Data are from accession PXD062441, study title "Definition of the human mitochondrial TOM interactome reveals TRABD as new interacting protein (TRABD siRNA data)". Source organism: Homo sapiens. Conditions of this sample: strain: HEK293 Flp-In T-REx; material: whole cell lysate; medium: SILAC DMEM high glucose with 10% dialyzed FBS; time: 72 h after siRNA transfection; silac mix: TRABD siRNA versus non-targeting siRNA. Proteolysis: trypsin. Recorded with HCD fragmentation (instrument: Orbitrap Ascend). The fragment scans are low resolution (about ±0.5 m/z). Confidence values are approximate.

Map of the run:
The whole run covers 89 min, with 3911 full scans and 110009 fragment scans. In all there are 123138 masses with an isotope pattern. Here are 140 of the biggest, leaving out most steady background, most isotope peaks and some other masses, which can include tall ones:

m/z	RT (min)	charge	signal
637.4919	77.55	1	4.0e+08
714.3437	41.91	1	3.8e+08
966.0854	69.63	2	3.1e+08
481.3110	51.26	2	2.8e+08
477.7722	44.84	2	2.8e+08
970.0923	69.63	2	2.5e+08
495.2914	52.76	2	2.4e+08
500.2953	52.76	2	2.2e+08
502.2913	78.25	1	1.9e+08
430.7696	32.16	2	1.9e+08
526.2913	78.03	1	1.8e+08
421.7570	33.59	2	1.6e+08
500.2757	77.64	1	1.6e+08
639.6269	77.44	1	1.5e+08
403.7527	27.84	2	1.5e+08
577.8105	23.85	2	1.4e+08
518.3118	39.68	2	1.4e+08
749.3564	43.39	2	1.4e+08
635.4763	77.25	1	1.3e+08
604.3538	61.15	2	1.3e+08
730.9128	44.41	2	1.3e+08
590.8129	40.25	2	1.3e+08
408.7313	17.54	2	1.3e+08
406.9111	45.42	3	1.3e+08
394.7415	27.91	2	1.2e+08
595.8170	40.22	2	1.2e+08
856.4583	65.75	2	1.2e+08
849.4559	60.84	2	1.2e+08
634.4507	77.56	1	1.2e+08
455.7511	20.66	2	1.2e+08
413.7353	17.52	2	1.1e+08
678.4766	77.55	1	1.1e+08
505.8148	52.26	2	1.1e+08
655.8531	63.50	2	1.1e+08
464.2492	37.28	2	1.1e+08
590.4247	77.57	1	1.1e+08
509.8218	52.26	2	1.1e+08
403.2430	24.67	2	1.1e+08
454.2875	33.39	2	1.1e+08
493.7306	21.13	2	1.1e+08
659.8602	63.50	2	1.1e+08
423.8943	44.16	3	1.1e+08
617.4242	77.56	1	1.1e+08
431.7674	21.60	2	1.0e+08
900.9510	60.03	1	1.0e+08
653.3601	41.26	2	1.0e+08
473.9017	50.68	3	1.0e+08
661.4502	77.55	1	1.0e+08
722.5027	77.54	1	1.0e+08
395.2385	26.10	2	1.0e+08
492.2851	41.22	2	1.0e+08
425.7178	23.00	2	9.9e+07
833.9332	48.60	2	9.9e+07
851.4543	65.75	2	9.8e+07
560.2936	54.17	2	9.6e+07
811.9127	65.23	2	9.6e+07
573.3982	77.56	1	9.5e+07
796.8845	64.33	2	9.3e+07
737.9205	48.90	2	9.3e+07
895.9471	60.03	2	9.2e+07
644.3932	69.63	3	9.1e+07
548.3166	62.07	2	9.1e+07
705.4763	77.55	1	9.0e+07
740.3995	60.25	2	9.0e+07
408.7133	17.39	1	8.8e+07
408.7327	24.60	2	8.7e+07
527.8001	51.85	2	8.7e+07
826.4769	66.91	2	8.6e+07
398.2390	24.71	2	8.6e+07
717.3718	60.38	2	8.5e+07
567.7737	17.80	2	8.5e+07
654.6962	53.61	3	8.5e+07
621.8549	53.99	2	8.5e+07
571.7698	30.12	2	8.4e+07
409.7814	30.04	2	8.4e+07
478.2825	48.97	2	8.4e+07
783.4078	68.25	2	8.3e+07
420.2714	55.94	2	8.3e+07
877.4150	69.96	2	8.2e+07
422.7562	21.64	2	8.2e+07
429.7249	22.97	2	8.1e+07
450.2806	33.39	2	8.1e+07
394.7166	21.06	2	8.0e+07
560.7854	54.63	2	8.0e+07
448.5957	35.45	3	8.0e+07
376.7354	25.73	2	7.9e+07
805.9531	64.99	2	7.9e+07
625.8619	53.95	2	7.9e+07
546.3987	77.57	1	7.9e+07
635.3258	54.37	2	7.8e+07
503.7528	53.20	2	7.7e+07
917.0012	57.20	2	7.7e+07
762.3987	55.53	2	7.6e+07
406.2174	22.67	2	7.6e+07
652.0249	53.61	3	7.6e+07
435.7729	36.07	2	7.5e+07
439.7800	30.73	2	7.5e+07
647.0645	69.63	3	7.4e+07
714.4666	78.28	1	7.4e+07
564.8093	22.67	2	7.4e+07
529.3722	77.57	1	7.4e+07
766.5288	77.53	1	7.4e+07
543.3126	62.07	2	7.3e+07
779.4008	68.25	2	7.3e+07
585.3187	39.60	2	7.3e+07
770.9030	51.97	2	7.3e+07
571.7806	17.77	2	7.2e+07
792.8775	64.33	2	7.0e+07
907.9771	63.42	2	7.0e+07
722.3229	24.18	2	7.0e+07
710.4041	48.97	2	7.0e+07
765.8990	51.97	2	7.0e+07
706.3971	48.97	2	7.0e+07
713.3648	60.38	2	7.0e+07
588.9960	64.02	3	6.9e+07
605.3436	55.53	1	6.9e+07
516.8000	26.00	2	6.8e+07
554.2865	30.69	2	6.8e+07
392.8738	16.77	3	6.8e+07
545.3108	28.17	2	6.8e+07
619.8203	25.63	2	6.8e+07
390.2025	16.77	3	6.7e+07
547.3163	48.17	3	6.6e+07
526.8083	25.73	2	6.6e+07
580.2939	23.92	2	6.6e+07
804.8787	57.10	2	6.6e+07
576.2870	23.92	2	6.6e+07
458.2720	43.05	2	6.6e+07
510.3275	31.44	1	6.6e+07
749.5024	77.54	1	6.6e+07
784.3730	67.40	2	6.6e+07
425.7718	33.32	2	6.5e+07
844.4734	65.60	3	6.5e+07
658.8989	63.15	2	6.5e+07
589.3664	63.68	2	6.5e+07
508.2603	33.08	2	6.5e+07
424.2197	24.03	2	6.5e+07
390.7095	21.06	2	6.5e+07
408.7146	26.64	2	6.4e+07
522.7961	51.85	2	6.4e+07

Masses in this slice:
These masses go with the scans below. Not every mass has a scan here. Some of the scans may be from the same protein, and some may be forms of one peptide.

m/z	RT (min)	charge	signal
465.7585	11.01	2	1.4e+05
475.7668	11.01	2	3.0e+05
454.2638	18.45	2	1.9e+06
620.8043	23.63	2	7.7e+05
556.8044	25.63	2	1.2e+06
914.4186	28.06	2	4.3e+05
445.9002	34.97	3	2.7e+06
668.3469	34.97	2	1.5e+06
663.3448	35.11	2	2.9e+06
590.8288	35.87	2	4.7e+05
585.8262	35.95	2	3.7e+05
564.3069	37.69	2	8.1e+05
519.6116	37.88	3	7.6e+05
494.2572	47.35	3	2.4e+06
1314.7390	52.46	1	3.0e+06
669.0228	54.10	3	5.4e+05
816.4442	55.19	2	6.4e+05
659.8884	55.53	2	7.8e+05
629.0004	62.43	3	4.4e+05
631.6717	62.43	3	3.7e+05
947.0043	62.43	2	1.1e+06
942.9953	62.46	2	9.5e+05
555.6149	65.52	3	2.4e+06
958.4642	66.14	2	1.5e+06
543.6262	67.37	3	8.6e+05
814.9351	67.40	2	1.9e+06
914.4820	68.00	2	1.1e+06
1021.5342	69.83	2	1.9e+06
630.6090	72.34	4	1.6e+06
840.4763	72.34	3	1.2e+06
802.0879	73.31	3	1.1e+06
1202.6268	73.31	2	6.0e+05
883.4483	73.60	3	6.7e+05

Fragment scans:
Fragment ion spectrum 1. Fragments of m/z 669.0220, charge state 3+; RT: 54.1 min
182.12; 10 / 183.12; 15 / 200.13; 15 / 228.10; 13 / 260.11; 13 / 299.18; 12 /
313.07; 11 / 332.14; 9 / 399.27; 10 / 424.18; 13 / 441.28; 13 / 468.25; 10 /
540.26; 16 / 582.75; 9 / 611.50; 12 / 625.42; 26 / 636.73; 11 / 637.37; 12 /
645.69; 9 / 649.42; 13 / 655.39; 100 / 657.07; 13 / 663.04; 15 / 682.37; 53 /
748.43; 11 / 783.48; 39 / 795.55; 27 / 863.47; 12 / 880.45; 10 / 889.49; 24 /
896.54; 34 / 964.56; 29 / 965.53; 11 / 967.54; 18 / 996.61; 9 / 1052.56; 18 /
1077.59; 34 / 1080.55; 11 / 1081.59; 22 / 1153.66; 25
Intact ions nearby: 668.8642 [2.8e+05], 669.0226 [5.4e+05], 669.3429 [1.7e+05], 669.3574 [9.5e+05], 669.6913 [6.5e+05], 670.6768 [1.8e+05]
What it could be: {"QVSASELHTSGILGPETLR[Label:13C(6)15N(4)]": "very strong, 99%"}
Peak labels:
mz,ion
200.13,a2 or y3²⁺
228.10,b2
399.27,y3
468.25,b9-H2O²⁺
540.26,b11-H2O²⁺
625.42,y5
682.37,y6
795.55,y7
880.45,y17-H2O²⁺
889.49,y17²⁺
1052.56,y10
1080.55,b11-NH3
1153.66,y11

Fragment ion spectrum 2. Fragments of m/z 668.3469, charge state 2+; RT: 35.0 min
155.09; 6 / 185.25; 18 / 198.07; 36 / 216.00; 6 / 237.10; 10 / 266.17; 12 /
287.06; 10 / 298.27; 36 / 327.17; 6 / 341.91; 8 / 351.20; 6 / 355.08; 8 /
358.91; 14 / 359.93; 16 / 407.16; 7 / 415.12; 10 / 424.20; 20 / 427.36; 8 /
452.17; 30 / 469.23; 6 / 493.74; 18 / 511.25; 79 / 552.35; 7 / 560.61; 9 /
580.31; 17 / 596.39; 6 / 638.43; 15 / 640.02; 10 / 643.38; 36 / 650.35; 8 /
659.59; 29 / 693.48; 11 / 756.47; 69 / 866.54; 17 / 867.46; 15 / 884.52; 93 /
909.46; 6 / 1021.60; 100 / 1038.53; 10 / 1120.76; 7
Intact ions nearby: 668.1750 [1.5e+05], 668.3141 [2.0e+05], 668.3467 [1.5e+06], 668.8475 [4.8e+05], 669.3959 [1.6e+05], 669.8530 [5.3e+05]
What it could be: {"GSAVHQLSEELR[Label:13C(6)15N(4)]": "very strong, 99%"}
Peak labels:
mz,ion
185.25,y1
198.07,b3-H2O
216.00,b3
298.27,y2
424.20,a5
427.36,y3
452.17,b5
511.25,y8²⁺
580.31,b6
596.39,y10²⁺
640.02,y11²⁺
643.38,y5
659.59,prec-H2O²⁺
693.48,b7
756.47,y6
866.54,y7-H2O
884.52,y7
909.46,b9
1021.60,y8
1038.53,b10
1120.76,y9

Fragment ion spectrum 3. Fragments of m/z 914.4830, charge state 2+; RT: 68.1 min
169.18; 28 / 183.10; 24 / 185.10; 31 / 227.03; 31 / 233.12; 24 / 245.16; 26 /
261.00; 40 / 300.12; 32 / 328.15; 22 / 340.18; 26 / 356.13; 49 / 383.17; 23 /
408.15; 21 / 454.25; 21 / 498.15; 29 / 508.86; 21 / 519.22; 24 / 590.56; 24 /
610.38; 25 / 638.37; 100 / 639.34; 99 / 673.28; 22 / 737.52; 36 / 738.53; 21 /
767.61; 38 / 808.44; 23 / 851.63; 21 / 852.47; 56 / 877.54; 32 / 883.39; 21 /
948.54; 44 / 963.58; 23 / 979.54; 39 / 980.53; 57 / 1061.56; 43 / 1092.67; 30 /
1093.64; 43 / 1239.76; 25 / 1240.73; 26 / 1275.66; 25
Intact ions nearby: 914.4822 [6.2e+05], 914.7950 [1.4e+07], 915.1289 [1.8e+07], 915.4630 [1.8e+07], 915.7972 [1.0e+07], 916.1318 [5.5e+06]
What it could be: {"AVPVWDVLASGYVSGAAR[Label:13C(6)15N(4)]": "moderate, 70%"}
Peak labels:
mz,ion
185.10,y1
454.25,y5-NH3
638.37,y13²⁺
767.61,b7
877.54,y9
948.54,y10
1061.56,y11
1240.73,b12-H2O
1275.66,y13

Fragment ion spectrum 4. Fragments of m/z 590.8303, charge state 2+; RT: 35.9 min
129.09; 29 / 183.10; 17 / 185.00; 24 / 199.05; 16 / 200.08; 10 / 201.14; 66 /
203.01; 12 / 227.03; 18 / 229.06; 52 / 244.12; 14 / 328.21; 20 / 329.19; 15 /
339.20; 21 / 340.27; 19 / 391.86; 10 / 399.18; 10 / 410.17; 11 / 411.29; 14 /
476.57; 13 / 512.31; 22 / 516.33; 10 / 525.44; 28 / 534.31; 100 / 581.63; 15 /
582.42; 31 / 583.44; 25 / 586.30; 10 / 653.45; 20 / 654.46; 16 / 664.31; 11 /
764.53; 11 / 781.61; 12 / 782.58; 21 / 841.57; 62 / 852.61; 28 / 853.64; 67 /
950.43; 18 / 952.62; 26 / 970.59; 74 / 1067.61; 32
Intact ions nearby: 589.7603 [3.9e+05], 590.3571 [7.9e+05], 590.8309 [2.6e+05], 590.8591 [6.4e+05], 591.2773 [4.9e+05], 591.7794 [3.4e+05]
What it could be: {"LPESNQTLLR[Label:13C(6)15N(4)]": "very strong, 99%"}
Peak labels:
mz,ion
183.10,a2
340.27,b3
399.18,a4
411.29,y3
512.31,y4
525.44,y9-H2O²⁺
534.31,y9²⁺
841.57,y7
952.62,y8-H2O
970.59,y8
1067.61,y9

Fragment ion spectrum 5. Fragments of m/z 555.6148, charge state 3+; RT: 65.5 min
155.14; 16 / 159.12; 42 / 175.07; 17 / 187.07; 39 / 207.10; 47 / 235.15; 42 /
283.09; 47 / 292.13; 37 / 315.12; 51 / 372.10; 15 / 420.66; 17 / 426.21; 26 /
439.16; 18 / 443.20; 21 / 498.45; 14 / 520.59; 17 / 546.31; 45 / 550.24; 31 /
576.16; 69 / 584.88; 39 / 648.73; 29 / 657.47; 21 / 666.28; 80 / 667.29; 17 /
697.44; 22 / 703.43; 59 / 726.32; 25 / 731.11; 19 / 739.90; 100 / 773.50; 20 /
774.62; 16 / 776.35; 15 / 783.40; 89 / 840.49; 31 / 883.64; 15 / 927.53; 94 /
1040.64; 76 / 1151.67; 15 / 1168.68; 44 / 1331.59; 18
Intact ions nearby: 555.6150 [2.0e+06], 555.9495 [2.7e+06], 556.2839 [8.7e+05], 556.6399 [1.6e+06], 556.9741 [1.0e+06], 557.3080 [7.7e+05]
What it could be: {"VSFYQLSHFLQC[Carbamidomethyl]K[Label:13C(6)15N(2)]": "very strong, 99%"}
Peak labels:
mz,ion
155.14,y1
159.12,a2
187.07,b2
315.12,y2
420.66,y6²⁺
426.21,y3-NH3
443.20,y3
520.59,y8²⁺
546.31,b9-H2O²⁺
584.88,y9²⁺
657.47,y10-H2O²⁺
666.28,y10²⁺
703.43,y5
731.11,y11-H2O²⁺
739.90,y11²⁺
783.40,y12²⁺
840.49,y6
927.53,y7
1040.64,y8
1151.67,y9-NH3
1168.68,y9
1331.59,y10

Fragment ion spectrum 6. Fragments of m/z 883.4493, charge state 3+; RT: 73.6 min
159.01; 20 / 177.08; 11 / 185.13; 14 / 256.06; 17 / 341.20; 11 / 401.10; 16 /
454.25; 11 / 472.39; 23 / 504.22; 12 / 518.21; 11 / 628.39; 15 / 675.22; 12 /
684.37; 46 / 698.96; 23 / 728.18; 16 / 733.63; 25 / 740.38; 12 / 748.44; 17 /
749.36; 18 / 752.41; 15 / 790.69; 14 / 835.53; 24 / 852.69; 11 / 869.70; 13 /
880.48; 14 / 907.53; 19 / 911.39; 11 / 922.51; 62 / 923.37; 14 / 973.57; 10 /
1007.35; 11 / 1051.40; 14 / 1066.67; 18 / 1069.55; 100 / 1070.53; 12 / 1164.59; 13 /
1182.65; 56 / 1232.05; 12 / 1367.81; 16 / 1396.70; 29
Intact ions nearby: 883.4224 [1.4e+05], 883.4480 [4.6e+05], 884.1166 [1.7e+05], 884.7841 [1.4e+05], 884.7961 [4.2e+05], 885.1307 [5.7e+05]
What it could be: {"GQFQGR[Label:13C(6)15N(4)]PVSVWDVLFSSYLSEAR[Label:13C(6)15N(4)]": "very strong, 99%"}
Peak labels:
mz,ion
159.01,imm. W
185.13,y1
454.25,y4-H2O
472.39,y4
518.21,b5
684.37,b6 or b12²⁺
698.96,y12²⁺
748.44,y6
790.69,b14²⁺
835.53,y7
880.48,b8
907.53,b16²⁺
922.51,y8
923.37,y8 iso1
1069.55,y9
1070.53,y9 iso1
1164.59,y10-H2O
1182.65,y10
1232.05,y21²⁺
1367.81,b12
1396.70,y12

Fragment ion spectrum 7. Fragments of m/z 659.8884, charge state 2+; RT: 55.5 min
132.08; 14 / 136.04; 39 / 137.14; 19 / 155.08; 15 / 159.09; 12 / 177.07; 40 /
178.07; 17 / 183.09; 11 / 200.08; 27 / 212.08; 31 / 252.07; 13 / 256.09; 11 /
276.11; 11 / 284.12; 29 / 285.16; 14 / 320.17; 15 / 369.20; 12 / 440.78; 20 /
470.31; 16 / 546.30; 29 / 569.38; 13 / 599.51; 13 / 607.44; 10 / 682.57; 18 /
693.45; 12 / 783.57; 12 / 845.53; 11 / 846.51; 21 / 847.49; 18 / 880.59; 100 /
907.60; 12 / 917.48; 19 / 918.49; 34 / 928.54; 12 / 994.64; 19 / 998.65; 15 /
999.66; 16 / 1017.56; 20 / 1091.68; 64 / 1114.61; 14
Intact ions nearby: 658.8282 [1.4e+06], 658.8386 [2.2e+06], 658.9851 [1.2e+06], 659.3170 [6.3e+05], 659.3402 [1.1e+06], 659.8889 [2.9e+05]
What it could be: {"NLPNPTLVTIAR[Label:13C(6)15N(4)]": "very strong, 99%"}
Peak labels:
mz,ion
200.08,a2
256.09,y2
369.20,y3
440.78,y8²⁺
470.31,y4
546.30,y10²⁺
569.38,y5
682.57,y6
783.57,y7
880.59,y8
994.64,y9
1091.68,y10

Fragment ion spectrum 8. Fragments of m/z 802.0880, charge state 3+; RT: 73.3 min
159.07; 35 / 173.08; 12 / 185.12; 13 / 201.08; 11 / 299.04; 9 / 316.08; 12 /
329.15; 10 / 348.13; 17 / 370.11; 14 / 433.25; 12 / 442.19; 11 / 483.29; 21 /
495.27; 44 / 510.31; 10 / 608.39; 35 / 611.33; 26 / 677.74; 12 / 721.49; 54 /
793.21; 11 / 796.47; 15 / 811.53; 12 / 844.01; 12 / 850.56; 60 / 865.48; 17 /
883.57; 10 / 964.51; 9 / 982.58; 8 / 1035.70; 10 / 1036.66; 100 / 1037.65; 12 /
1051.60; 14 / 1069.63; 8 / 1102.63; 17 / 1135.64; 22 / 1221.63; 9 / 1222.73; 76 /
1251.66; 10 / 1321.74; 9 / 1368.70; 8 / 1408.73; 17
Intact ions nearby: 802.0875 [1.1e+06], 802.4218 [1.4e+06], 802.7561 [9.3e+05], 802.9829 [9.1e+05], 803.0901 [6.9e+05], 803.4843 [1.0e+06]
What it could be: {"VTPGSGALQGQSVSVWELLFYR[Label:13C(6)15N(4)]": "very strong, 99%"}
Peak labels:
mz,ion
159.07,imm. W
173.08,a2
185.12,y1
201.08,b2
348.13,y2
442.19,b5
495.27,y3
608.39,y4
721.49,y5
796.47,prec-H2O³⁺
811.53,b9
850.56,y6
1036.66,y7
1037.65,y7 iso1
1102.63,y20²⁺
1135.64,y8
1222.73,y9
1251.66,b14-H2O
1321.74,y10
1368.70,b15
1408.73,y11

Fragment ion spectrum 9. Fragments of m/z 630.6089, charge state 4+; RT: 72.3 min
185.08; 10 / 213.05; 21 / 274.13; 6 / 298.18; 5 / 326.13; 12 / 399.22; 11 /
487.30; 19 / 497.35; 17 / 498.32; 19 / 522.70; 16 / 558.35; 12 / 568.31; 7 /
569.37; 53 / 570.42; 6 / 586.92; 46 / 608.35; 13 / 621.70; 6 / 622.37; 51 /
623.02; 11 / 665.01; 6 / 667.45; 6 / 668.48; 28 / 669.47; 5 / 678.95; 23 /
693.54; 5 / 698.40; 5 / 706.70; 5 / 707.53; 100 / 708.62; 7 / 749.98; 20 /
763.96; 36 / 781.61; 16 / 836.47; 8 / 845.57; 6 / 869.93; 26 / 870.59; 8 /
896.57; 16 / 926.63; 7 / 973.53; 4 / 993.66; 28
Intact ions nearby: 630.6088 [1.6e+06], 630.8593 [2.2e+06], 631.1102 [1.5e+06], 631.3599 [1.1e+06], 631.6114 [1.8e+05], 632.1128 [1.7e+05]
What it could be: {"R[Label:13C(6)15N(4)]DELLAQHAAGALGLPDLVAVLTR[Label:13C(6)15N(4)]": "very strong, 99%"}
Peak labels:
mz,ion
185.08,y1
399.22,y3
487.30,b8²⁺
497.35,y9²⁺
498.32,y4
522.70,b9²⁺
558.35,b10²⁺
569.37,y5
570.42,y5 iso1
586.92,b11²⁺
622.37,b12²⁺
668.48,y6
669.47,y6 iso1
678.95,b13²⁺
707.53,b14²⁺
763.96,b15²⁺
781.61,y7
836.47,b7
869.93,b17²⁺
896.57,y8
926.63,b18²⁺
973.53,b8
993.66,y9

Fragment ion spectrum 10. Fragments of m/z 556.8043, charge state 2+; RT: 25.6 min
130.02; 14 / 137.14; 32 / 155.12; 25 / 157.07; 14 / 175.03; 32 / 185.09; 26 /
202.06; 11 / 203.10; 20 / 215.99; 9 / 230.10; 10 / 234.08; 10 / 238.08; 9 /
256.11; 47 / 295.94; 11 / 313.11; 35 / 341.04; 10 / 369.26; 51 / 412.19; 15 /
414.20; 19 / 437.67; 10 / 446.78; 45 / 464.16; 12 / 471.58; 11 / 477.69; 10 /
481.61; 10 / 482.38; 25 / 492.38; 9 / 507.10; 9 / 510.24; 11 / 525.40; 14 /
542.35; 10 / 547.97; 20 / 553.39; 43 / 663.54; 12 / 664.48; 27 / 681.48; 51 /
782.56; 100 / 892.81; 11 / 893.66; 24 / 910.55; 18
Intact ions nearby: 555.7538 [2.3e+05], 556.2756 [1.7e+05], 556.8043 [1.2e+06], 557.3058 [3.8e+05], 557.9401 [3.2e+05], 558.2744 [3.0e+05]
What it could be: {"DSQTQAILTK[Label:13C(6)15N(2)]": "very strong, 99%"}
Peak labels:
mz,ion
137.14,y1-H2O
155.12,y1
175.03,a2
185.09,b2-H2O
203.10,b2
238.08,y2-H2O
256.11,y2
313.11,b3-H2O
369.26,y3
414.20,b4-H2O
446.78,y8-H2O²⁺
482.38,y4
547.97,prec-H2O²⁺
553.39,y5
681.48,y6
782.56,y7
910.55,y8

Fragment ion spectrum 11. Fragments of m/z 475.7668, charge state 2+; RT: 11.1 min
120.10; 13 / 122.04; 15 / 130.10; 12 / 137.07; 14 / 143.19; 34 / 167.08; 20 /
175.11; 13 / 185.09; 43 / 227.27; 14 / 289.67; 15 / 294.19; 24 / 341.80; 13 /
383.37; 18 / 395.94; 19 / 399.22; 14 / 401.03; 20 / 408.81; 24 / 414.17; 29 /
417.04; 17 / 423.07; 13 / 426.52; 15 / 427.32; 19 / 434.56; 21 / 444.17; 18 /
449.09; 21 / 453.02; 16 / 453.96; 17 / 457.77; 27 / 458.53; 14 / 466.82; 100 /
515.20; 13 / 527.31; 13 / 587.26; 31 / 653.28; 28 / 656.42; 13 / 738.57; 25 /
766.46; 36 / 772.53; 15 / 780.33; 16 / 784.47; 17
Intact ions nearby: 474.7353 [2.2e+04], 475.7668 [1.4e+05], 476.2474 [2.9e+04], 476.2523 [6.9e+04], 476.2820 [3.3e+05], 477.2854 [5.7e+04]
What it could be: {"R[Label:13C(6)15N(4)]QEQTLR[Label:13C(6)15N(4)]": "very strong, 99%"}
Peak labels:
mz,ion
167.08,y1-H2O
185.09,y1
399.22,y3
466.82,prec-H2O²⁺
527.31,y4
653.28,b5
656.42,y5
766.46,b6
784.47,y6

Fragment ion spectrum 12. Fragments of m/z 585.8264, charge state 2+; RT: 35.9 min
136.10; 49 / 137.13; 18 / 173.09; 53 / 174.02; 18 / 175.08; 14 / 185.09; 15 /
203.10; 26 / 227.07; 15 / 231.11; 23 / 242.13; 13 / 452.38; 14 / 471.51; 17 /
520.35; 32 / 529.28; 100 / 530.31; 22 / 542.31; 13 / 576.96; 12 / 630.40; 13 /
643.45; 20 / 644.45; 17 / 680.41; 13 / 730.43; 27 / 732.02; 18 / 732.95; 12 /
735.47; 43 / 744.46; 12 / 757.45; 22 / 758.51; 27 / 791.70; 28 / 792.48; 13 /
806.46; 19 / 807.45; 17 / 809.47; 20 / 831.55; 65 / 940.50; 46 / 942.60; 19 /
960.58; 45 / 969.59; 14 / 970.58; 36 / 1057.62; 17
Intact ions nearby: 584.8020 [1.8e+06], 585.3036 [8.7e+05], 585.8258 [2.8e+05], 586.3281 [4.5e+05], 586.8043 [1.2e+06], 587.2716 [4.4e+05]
Against scan 4, this peptide measures about 10.01 Da lighter. Moved by the same mass, divided by the ion's charge: scan 4's y7 to 831.55, y8 to 960.58, y9 to 1057.62, y9²⁺ to 529.28.
What it could be: {"LPESNQTLLR": "very strong, 99%"}
Peak labels:
mz,ion
520.35,y9-H2O²⁺
529.28,y9²⁺
576.96,prec-H2O²⁺
630.40,y5
744.46,y6
831.55,y7
942.60,y8-H2O
960.58,y8
1057.62,y9

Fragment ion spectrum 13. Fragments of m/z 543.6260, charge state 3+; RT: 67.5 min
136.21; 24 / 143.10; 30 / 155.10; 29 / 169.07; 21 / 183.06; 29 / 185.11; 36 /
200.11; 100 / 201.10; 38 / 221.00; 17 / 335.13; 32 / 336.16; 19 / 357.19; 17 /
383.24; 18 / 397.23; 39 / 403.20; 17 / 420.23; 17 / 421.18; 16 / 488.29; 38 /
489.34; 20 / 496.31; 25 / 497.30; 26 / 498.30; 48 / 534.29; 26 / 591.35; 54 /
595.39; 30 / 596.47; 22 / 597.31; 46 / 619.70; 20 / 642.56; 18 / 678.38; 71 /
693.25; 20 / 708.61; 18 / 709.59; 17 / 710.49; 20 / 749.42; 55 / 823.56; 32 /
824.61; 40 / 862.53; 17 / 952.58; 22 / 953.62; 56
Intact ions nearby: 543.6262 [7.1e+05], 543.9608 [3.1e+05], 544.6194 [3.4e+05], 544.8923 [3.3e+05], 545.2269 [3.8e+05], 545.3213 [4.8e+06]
What it could be: {"AVPVWDVLASGYVSR[Label:13C(6)15N(4)]": "very strong, 99%"}
Peak labels:
mz,ion
136.21,imm. Y
143.10,a2
185.11,y1
534.29,y4
591.35,y5
678.38,y6
749.42,y7
862.53,y8

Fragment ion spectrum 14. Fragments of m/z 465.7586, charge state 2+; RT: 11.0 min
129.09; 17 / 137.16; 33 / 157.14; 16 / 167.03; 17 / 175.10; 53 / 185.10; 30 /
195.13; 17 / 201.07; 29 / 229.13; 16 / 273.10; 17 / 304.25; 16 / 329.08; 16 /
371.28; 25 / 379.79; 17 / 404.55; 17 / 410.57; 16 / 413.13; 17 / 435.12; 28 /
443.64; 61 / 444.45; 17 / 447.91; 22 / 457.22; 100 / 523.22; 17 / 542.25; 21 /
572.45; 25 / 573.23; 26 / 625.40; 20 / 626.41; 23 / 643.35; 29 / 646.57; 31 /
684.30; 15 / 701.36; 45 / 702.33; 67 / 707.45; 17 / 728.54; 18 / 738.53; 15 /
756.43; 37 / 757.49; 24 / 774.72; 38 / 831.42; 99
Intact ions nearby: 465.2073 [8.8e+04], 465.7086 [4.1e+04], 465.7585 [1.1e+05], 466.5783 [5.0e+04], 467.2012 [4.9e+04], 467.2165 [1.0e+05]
What it could be: {"RQEQTLR": "very strong, 98%"}
Peak labels:
mz,ion
129.09,a1
157.14,y1-H2O
175.10,y1
371.28,y3-H2O
457.22,prec-H2O²⁺
542.25,b4
625.40,b5-H2O
626.41,b5-NH3
643.35,b5
646.57,y5
756.43,b6

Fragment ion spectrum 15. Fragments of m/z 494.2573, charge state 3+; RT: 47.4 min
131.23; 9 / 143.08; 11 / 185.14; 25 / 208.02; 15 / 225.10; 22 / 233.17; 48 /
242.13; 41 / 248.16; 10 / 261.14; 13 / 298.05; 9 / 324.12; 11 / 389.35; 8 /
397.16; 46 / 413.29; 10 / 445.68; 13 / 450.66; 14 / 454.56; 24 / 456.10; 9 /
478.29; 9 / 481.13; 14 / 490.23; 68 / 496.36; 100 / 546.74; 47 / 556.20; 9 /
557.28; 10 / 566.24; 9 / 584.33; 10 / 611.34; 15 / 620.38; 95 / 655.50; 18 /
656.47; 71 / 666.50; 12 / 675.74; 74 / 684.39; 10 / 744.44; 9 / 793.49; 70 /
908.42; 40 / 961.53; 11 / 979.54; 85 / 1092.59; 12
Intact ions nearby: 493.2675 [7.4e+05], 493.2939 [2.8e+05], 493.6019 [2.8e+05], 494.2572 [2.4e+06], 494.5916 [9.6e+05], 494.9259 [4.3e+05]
What it could be: {"LQFIADHC[Carbamidomethyl]PTLR[Label:13C(6)15N(4)]": "very strong, 99%"}
Peak labels:
mz,ion
185.14,y1
225.10,b2-NH3
242.13,b2
389.35,b3
397.16,y6²⁺
413.29,b7²⁺
454.56,y7²⁺
478.29,y4-H2O
490.23,y8²⁺
496.36,y4
546.74,y9²⁺
611.34,y10-H2O²⁺
620.38,y10²⁺
656.47,y5
684.39,y11²⁺
793.49,y6
908.42,y7
961.53,y8-H2O
979.54,y8
1092.59,y9

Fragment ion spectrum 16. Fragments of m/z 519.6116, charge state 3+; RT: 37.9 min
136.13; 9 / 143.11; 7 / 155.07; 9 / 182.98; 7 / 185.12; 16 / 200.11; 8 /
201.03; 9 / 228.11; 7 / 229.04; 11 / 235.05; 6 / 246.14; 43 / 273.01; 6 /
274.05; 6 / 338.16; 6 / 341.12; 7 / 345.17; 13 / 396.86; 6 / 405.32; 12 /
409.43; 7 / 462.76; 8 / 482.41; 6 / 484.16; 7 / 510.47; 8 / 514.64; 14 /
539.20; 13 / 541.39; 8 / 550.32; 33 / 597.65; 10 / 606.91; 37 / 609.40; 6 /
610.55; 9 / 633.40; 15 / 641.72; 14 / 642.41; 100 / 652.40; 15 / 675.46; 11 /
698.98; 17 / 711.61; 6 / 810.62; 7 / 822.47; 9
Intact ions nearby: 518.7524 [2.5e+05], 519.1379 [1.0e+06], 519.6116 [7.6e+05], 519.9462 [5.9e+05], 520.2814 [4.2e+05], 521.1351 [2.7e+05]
What it could be: {"C[Carbamidomethyl]LALATHDNPLR[Label:13C(6)15N(4)]R[Label:13C(6)15N(4)]": "very strong, 99%"}
Peak labels:
mz,ion
185.12,y1
246.14,a2
274.05,b2
345.17,b3
514.64,y8²⁺
541.39,y9-H2O²⁺
550.32,y9²⁺
606.91,y10²⁺
633.40,y11-H2O²⁺
642.41,y11²⁺
675.46,y5
698.98,y12²⁺

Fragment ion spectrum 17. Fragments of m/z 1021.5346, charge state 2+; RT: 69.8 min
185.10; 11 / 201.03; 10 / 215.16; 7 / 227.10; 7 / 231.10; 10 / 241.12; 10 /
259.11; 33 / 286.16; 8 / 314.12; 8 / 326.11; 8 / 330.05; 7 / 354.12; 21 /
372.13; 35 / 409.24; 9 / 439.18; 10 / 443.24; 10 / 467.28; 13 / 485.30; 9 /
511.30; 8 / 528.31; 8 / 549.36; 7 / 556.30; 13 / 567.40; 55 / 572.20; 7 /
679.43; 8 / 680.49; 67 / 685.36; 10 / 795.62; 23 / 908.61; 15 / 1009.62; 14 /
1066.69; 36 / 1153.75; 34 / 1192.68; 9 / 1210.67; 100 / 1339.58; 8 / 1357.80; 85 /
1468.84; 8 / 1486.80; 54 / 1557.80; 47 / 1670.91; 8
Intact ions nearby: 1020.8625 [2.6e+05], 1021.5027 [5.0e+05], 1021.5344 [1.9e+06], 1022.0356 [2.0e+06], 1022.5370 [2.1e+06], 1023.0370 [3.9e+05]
What it could be: {"EELLAEFGSGTLDLPALTR[Label:13C(6)15N(4)]": "very strong, 99%"}
Peak labels:
mz,ion
185.10,y1
231.10,a2
241.12,b2-H2O
259.11,b2
286.16,y2
354.12,b3-H2O
372.13,b3
467.28,b4-H2O
485.30,b4
528.31,a5
549.36,y5-H2O
556.30,b5
567.40,y5
679.43,y13²⁺
680.49,y6
685.36,b6
795.62,y7
908.61,y8
1009.62,y9
1066.69,y10
1153.75,y11
1192.68,y12-H2O
1210.67,y12
1357.80,y13
1468.84,y14-H2O
1486.80,y14
1557.80,y15
1670.91,y16

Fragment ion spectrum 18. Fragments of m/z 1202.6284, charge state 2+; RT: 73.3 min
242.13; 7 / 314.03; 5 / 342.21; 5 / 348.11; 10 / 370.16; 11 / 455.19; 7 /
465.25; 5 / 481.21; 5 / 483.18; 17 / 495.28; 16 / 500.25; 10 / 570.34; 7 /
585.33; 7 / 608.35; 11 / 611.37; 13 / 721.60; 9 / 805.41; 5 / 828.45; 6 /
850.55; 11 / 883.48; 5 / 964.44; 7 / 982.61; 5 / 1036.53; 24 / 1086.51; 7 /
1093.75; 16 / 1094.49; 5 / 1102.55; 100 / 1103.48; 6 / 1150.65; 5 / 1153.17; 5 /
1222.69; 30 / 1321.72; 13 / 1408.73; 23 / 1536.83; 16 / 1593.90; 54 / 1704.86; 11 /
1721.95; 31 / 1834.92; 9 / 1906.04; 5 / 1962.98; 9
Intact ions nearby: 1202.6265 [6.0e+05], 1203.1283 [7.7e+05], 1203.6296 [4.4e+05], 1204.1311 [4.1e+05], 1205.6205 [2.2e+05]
Same neutral mass as scan 8, in a different charge state and at about the same time. Recurring here: that scan's y3, y4, y5, y7, y9, y10, y11 and y20²⁺.
What it could be: {"VTPGSGALQGQSVSVWELLFYR[Label:13C(6)15N(4)]": "very strong, 99%"}
Peak labels:
mz,ion
348.11,y2
481.21,b6-H2O
495.28,y3
570.34,b7
608.35,y4
721.60,y5
850.55,y6 or b10-H2O
1036.53,y7
1093.75,y20-H2O²⁺
1102.55,y20²⁺
1153.17,y21²⁺
1222.69,y9
1321.72,y10
1408.73,y11
1536.83,y12
1593.90,y13
1704.86,y14-NH3
1721.95,y14
1834.92,y15
1906.04,y16
1962.98,y17

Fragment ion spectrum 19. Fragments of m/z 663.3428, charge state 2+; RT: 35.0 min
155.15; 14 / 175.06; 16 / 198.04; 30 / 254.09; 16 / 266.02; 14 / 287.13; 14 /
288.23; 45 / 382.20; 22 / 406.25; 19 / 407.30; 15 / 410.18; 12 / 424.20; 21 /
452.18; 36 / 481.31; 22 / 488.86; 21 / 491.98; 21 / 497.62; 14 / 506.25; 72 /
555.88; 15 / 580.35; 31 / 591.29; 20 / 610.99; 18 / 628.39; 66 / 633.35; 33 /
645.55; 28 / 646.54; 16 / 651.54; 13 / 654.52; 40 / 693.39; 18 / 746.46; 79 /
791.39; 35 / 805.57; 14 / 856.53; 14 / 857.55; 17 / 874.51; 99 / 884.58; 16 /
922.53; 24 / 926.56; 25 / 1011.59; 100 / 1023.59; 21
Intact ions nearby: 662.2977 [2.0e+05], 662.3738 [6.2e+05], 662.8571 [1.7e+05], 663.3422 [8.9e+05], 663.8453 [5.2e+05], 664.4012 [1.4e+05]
Against scan 2, this peptide measures about 10.01 Da lighter. Recurring here: scan 2's b5, b6 and b7. Moved by the same mass: that scan's y1 to 175.06, y2 to 288.23, y5 to 633.35, y6 to 746.46, y7 to 874.51.
What it could be: {"GSAVHQLSEELR": "very strong, 99%"}
Peak labels:
mz,ion
175.06,y1
198.04,b3-H2O
287.13,a4
288.23,y2
424.20,a5
452.18,b5
506.25,y8²⁺
555.88,y9²⁺
580.35,b6
591.29,y10²⁺
633.35,y5
654.52,prec-H2O²⁺
693.39,b7
746.46,y6
856.53,y7-H2O
857.55,y7-NH3
874.51,y7
1011.59,y8

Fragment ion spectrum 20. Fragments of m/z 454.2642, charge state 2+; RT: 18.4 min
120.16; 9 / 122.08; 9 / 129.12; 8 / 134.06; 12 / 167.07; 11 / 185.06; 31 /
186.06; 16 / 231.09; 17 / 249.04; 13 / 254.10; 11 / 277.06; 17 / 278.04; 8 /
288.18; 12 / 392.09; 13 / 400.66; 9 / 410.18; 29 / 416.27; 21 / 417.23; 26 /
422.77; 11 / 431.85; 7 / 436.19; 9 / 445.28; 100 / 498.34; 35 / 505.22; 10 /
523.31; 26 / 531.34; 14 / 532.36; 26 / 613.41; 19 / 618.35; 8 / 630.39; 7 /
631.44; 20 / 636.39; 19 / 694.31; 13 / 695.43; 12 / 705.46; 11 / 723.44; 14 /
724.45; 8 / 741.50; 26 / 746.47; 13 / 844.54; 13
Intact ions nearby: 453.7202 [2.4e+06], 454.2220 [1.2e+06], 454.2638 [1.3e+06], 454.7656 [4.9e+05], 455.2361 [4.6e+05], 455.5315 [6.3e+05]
What it could be: {"R[Label:13C(6)15N(4)]QDLLSR[Label:13C(6)15N(4)]": "very strong, 99%"}
Peak labels:
mz,ion
167.07,y1-H2O
185.06,y1
410.18,b3
445.28,prec-H2O²⁺
498.34,y4
505.22,b4-H2O
523.31,b4
613.41,y5
618.35,b5-H2O
636.39,b5
705.46,b6-H2O
723.44,b6
741.50,y6

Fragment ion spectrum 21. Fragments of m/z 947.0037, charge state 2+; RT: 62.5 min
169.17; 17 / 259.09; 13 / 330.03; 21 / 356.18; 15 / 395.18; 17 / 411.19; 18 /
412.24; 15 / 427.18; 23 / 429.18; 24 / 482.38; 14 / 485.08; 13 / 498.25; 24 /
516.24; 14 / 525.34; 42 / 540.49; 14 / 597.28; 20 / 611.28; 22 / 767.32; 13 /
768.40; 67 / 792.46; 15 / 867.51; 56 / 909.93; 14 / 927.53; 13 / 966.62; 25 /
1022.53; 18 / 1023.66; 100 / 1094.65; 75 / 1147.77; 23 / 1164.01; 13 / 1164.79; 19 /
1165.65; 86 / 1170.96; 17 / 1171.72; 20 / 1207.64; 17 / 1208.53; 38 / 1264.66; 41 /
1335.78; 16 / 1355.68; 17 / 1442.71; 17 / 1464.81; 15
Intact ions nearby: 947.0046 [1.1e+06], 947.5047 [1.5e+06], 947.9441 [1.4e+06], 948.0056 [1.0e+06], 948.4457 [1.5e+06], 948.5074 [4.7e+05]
What it could be: {"LSVEEAVAAGVVGGEIQEK[Label:13C(6)15N(2)]": "very strong, 99%"}
Peak labels:
mz,ion
395.18,y3-NH3
411.19,b4-H2O
412.24,y3
429.18,b4
525.34,y4
611.28,b6-H2O
768.40,y7
867.51,y8
927.53,b10
966.62,y9
1023.66,y10
1094.65,y11
1165.65,y12
1264.66,y13
1335.78,y14
1464.81,y15

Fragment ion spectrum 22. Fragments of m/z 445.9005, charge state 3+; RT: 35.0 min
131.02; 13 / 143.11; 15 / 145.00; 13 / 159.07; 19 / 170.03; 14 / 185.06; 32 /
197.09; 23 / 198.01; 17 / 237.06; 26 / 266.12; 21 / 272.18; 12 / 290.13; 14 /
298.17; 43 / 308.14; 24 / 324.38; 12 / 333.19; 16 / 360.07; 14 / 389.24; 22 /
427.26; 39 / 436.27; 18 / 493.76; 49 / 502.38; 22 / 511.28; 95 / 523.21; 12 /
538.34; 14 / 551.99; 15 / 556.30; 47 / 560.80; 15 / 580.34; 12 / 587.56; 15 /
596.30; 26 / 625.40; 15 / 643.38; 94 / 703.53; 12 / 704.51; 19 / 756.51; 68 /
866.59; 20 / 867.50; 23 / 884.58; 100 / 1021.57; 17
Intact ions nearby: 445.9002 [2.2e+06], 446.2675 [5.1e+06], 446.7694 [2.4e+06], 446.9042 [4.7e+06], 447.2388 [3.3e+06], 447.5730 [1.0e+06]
Same neutral mass as scan 2, at another charge and at about the same time. Shared peaks include scan 2's y2, y3, y5, y6, y7, y8, y8²⁺ and y10²⁺.
What it could be: {"GSAVHQLSEELR[Label:13C(6)15N(4)]": "very strong, 99%"}
Peak labels:
mz,ion
145.00,b2
185.06,y1
298.17,y2
427.26,y3
502.38,y8-H2O²⁺
511.28,y8²⁺
538.34,y4-H2O
551.99,y9-H2O²⁺
556.30,y4
560.80,y9²⁺
580.34,b6
587.56,y10-H2O²⁺
596.30,y10²⁺
625.40,y5-H2O
643.38,y5
756.51,y6
867.50,y7-NH3
884.58,y7
1021.57,y8

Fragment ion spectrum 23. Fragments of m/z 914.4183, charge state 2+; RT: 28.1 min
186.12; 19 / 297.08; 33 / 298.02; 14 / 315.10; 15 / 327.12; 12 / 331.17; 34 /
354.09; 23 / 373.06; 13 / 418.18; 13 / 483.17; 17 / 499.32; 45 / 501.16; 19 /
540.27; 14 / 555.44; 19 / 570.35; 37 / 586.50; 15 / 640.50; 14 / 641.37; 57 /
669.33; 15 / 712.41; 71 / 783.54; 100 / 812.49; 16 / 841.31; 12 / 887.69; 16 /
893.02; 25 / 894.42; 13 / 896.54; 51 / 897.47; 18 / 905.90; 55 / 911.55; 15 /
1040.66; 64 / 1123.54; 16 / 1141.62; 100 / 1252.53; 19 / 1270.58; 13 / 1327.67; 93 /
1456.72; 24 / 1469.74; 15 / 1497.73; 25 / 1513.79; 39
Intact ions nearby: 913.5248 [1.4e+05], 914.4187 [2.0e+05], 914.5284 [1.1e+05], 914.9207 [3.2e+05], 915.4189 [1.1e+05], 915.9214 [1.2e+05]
What it could be: {"EGQGEGETQEAAAATAAAR[Label:13C(6)15N(4)]": "very strong, 98%"}
Peak labels:
mz,ion
297.08,b3-H2O
315.10,b3
327.12,y3
354.09,b4-H2O
483.17,b5-H2O
499.32,y5
501.16,b5
540.27,b6-H2O
570.35,y6
641.37,y7
669.33,b7-H2O
712.41,y8
783.54,y9
812.49,y17-H2O²⁺
894.42,y10-H2O
905.90,prec-H2O²⁺
1040.66,y11
1123.54,y12-H2O
1141.62,y12
1270.58,y13
1327.67,y14
1456.72,y15
1513.79,y16

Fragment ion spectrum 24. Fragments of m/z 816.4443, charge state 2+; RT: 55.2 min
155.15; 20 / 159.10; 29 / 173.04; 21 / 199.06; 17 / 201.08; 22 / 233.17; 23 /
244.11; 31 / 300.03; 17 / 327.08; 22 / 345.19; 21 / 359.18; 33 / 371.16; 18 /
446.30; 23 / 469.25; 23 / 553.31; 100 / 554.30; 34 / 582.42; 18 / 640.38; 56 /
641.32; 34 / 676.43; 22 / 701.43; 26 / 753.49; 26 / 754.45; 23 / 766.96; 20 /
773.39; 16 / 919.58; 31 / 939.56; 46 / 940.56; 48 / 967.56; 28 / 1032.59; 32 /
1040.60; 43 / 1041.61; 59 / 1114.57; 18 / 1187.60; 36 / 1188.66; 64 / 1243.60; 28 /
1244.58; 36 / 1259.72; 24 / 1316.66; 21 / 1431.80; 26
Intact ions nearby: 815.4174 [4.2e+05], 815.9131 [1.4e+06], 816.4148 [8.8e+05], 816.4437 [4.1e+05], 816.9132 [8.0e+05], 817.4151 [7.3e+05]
What it could be: {"[Carbamidomethyl]-VDQSILTGESVSVIK": "very weak, 30%", "VD[Carbamidomethyl]QSILTGESVSVIK": "very weak, 5%"}
Same sequence; the site is what is uncertain.
Peak labels (first sequence):
mz,ion
244.11,a2
359.18,y3
446.30,y4
469.25,b4-H2O
582.42,b5-H2O
919.58,y9
1032.59,y10

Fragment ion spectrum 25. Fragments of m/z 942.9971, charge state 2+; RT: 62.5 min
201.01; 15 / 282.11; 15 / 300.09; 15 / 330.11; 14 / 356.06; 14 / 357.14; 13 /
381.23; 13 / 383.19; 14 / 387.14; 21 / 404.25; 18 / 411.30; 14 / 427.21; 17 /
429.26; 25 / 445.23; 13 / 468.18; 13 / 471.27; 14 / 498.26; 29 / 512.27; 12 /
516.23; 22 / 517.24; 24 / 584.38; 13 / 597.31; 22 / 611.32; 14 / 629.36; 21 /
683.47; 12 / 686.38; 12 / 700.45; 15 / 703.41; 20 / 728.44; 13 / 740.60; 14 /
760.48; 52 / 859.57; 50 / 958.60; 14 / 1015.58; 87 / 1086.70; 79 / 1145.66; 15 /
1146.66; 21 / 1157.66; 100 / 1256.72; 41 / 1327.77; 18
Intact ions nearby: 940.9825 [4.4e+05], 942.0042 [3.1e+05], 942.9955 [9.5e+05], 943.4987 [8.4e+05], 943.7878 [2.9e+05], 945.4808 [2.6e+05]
Relative to scan 21, this peptide measures about 8.01 Da lighter. Shared peaks include that scan's b4. Shifted by that mass: that scan's y3 to 404.25, y4 to 517.24, y7 to 760.48, y8 to 859.57, y9 to 958.60.
What it could be: {"LSVEEAVAAGVVGGEIQEK": "very strong, 99%"}
Peak labels:
mz,ion
282.11,b3-H2O
300.09,b3
387.14,y3-NH3
404.25,y3
411.30,b4-H2O
429.26,b4
517.24,y4
611.32,b6-H2O
629.36,b6
686.38,y6-NH3
700.45,a7
703.41,y6
728.44,b7
760.48,y7
859.57,y8
958.60,y9
1015.58,y10
1086.70,y11
1157.66,y12
1256.72,y13
1327.77,y14

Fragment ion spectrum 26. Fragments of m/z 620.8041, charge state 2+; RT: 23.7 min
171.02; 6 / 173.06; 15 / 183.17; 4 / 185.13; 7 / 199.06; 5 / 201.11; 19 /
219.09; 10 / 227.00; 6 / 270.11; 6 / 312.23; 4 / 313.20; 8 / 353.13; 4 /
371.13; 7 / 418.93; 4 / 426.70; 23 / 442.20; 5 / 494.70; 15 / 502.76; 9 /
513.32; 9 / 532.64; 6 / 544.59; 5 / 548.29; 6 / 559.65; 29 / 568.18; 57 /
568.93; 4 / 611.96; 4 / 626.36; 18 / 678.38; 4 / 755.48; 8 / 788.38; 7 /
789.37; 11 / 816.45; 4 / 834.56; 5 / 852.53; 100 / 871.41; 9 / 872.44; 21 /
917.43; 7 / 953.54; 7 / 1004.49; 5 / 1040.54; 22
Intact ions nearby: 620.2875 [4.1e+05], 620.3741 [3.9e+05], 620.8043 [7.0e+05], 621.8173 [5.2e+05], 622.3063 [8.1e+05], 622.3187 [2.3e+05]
What it could be: {"AESTPEIAEQR[Label:13C(6)15N(4)]": "very strong, 99%"}
Peak labels:
mz,ion
173.06,a2
183.17,b2-H2O
185.13,y1
201.11,b2
270.11,b3-H2O
313.20,y2
371.13,b4-H2O
426.70,y7²⁺
442.20,y3
513.32,y4
611.96,prec-H2O²⁺
626.36,y5
755.48,y6
834.56,y7-H2O
852.53,y7
953.54,y8
1040.54,y9

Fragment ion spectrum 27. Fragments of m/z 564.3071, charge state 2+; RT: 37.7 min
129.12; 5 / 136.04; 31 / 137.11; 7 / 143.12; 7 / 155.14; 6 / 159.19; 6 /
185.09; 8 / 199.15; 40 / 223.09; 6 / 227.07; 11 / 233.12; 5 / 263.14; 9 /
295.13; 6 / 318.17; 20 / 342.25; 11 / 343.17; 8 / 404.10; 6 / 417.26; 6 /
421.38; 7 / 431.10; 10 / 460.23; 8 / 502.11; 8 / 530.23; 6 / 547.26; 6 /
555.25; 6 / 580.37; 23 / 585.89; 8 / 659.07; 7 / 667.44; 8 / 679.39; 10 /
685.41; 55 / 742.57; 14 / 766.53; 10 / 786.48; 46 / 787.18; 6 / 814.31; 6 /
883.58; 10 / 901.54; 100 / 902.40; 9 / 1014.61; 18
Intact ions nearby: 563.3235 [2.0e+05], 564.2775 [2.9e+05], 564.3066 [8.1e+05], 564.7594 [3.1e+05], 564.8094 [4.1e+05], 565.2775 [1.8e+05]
What it could be: {"IIDTPQFQR[Label:13C(6)15N(4)]": "very strong, 99%"}
Peak labels:
mz,ion
185.09,y1
199.15,a2
227.07,b2
342.25,b3
460.23,y3
555.25,prec-H2O²⁺
667.44,y5-H2O
685.41,y5
786.48,y6
883.58,y7-H2O
901.54,y7
902.40,y7 iso1
1014.61,y8

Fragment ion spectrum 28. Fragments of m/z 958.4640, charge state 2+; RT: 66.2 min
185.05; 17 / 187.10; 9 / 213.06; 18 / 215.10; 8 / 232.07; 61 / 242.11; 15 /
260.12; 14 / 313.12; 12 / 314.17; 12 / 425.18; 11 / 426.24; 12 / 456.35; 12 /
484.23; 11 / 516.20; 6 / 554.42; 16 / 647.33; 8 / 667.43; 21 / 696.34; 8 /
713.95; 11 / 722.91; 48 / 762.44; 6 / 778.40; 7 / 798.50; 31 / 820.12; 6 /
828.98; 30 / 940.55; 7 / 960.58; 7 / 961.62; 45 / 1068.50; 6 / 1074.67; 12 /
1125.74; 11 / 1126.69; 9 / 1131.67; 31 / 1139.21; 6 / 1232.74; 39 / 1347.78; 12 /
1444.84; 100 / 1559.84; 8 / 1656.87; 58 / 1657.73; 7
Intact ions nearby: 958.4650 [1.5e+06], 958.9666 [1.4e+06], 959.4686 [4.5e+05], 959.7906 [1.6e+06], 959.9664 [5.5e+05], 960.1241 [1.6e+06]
What it could be: {"C[Carbamidomethyl]VPDPDTGLYMLQLAGR[Label:13C(6)15N(4)]": "very strong, 99%"}
Peak labels:
mz,ion
185.05,y1
232.07,a2
242.11,b2-H2O or y2
260.12,b2
313.12,y3
426.24,y4
554.42,y5
667.43,y6
713.95,y13-H2O²⁺
722.91,y13²⁺
798.50,y7
820.12,y15-H2O²⁺
828.98,y15²⁺
961.62,y8
1074.67,y9
1131.67,y10
1232.74,y11
1347.78,y12
1444.84,y13
1559.84,y14
1656.87,y15

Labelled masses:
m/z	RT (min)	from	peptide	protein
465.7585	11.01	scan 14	RQEQTLR	EPPK1
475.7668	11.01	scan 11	R[Label:13C(6)15N(4)]QEQTLR[Label:13C(6)15N(4)]	EPPK1
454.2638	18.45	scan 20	R[Label:13C(6)15N(4)]QDLLSR[Label:13C(6)15N(4)]	EPPK1
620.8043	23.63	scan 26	AESTPEIAEQR[Label:13C(6)15N(4)]	GPS1
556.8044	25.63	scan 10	DSQTQAILTK[Label:13C(6)15N(2)]	GPS1
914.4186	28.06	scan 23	EGQGEGETQEAAAATAAAR[Label:13C(6)15N(4)]	EPPK1
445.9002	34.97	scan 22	GSAVHQLSEELR[Label:13C(6)15N(4)]	EPPK1
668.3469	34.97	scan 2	GSAVHQLSEELR[Label:13C(6)15N(4)]	EPPK1
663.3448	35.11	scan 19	GSAVHQLSEELR	EPPK1
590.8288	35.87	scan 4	LPESNQTLLR[Label:13C(6)15N(4)]	TBCD
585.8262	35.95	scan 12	LPESNQTLLR	TBCD
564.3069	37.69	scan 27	IIDTPQFQR[Label:13C(6)15N(4)]	SAMHD1
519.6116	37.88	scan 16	C[Carbamidomethyl]LALATHDNPLR[Label:13C(6)15N(4)]R[Label:13C(6)15N(4)]	ATP2A2
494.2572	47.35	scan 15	LQFIADHC[Carbamidomethyl]PTLR[Label:13C(6)15N(4)]	GPS1
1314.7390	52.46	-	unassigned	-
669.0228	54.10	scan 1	QVSASELHTSGILGPETLR[Label:13C(6)15N(4)]	EPPK1
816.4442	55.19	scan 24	[Carbamidomethyl]-VDQSILTGESVSVIK (only a guess)	ATP2A2 (or a close relative), if the peptide is right
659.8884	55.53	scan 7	NLPNPTLVTIAR[Label:13C(6)15N(4)]	C5orf22
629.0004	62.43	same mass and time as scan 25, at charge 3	LSVEEAVAAGVVGGEIQEK	EPPK1
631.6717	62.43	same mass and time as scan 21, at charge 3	LSVEEAVAAGVVGGEIQEK[Label:13C(6)15N(2)]	EPPK1
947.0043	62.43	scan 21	LSVEEAVAAGVVGGEIQEK[Label:13C(6)15N(2)]	EPPK1
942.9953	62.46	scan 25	LSVEEAVAAGVVGGEIQEK	EPPK1
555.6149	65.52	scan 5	VSFYQLSHFLQC[Carbamidomethyl]K[Label:13C(6)15N(2)]	ATP2A2
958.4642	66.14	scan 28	C[Carbamidomethyl]VPDPDTGLYMLQLAGR[Label:13C(6)15N(4)]	EPPK1
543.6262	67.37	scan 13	AVPVWDVLASGYVSR[Label:13C(6)15N(4)]	EPPK1
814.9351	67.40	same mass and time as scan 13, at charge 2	AVPVWDVLASGYVSR[Label:13C(6)15N(4)]	EPPK1
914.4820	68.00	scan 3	AVPVWDVLASGYVSGAAR[Label:13C(6)15N(4)] (uncertain)	EPPK1, if the peptide is right
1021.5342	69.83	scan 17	EELLAEFGSGTLDLPALTR[Label:13C(6)15N(4)]	EPPK1
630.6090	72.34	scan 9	R[Label:13C(6)15N(4)]DELLAQHAAGALGLPDLVAVLTR[Label:13C(6)15N(4)]	EPPK1
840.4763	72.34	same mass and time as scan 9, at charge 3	R[Label:13C(6)15N(4)]DELLAQHAAGALGLPDLVAVLTR[Label:13C(6)15N(4)]	EPPK1
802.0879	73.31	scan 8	VTPGSGALQGQSVSVWELLFYR[Label:13C(6)15N(4)]	EPPK1
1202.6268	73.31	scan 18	VTPGSGALQGQSVSVWELLFYR[Label:13C(6)15N(4)]	EPPK1
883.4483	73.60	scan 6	GQFQGR[Label:13C(6)15N(4)]PVSVWDVLFSSYLSEAR[Label:13C(6)15N(4)]	EPPK1

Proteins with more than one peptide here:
- Scans 1, 2, 6, 8, 9, 11, 13, 14, 17, 18, 19, 20, 21, 22, 23, 25 and 28: 12 peptides of Epiplakin (EPPK1, P58107). These scans cover residues 2281-2299, 2404-2432, 2440-2461, 2468-2474, 2533-2547, 2551-2569, 2635-2641, 2650-2696, 2716-2734 and 3681-3699 of its 5088 residues. Scan 3 may belong here too.
- Scans 5 and 16: 2 peptides of Sarcoplasmic/endoplasmic reticulum calcium ATPase 2 (ATP2A2, P16615). These scans cover residues 560-572 and 864-876 of its 1042 residues. Scan 24 may belong here too.
- Scans 10, 15 and 26: 3 peptides of COP9 signalosome complex subunit 1 (GPS1, Q13098). These scans cover residues 60-71, 225-235 and 239-248 of its 491 residues.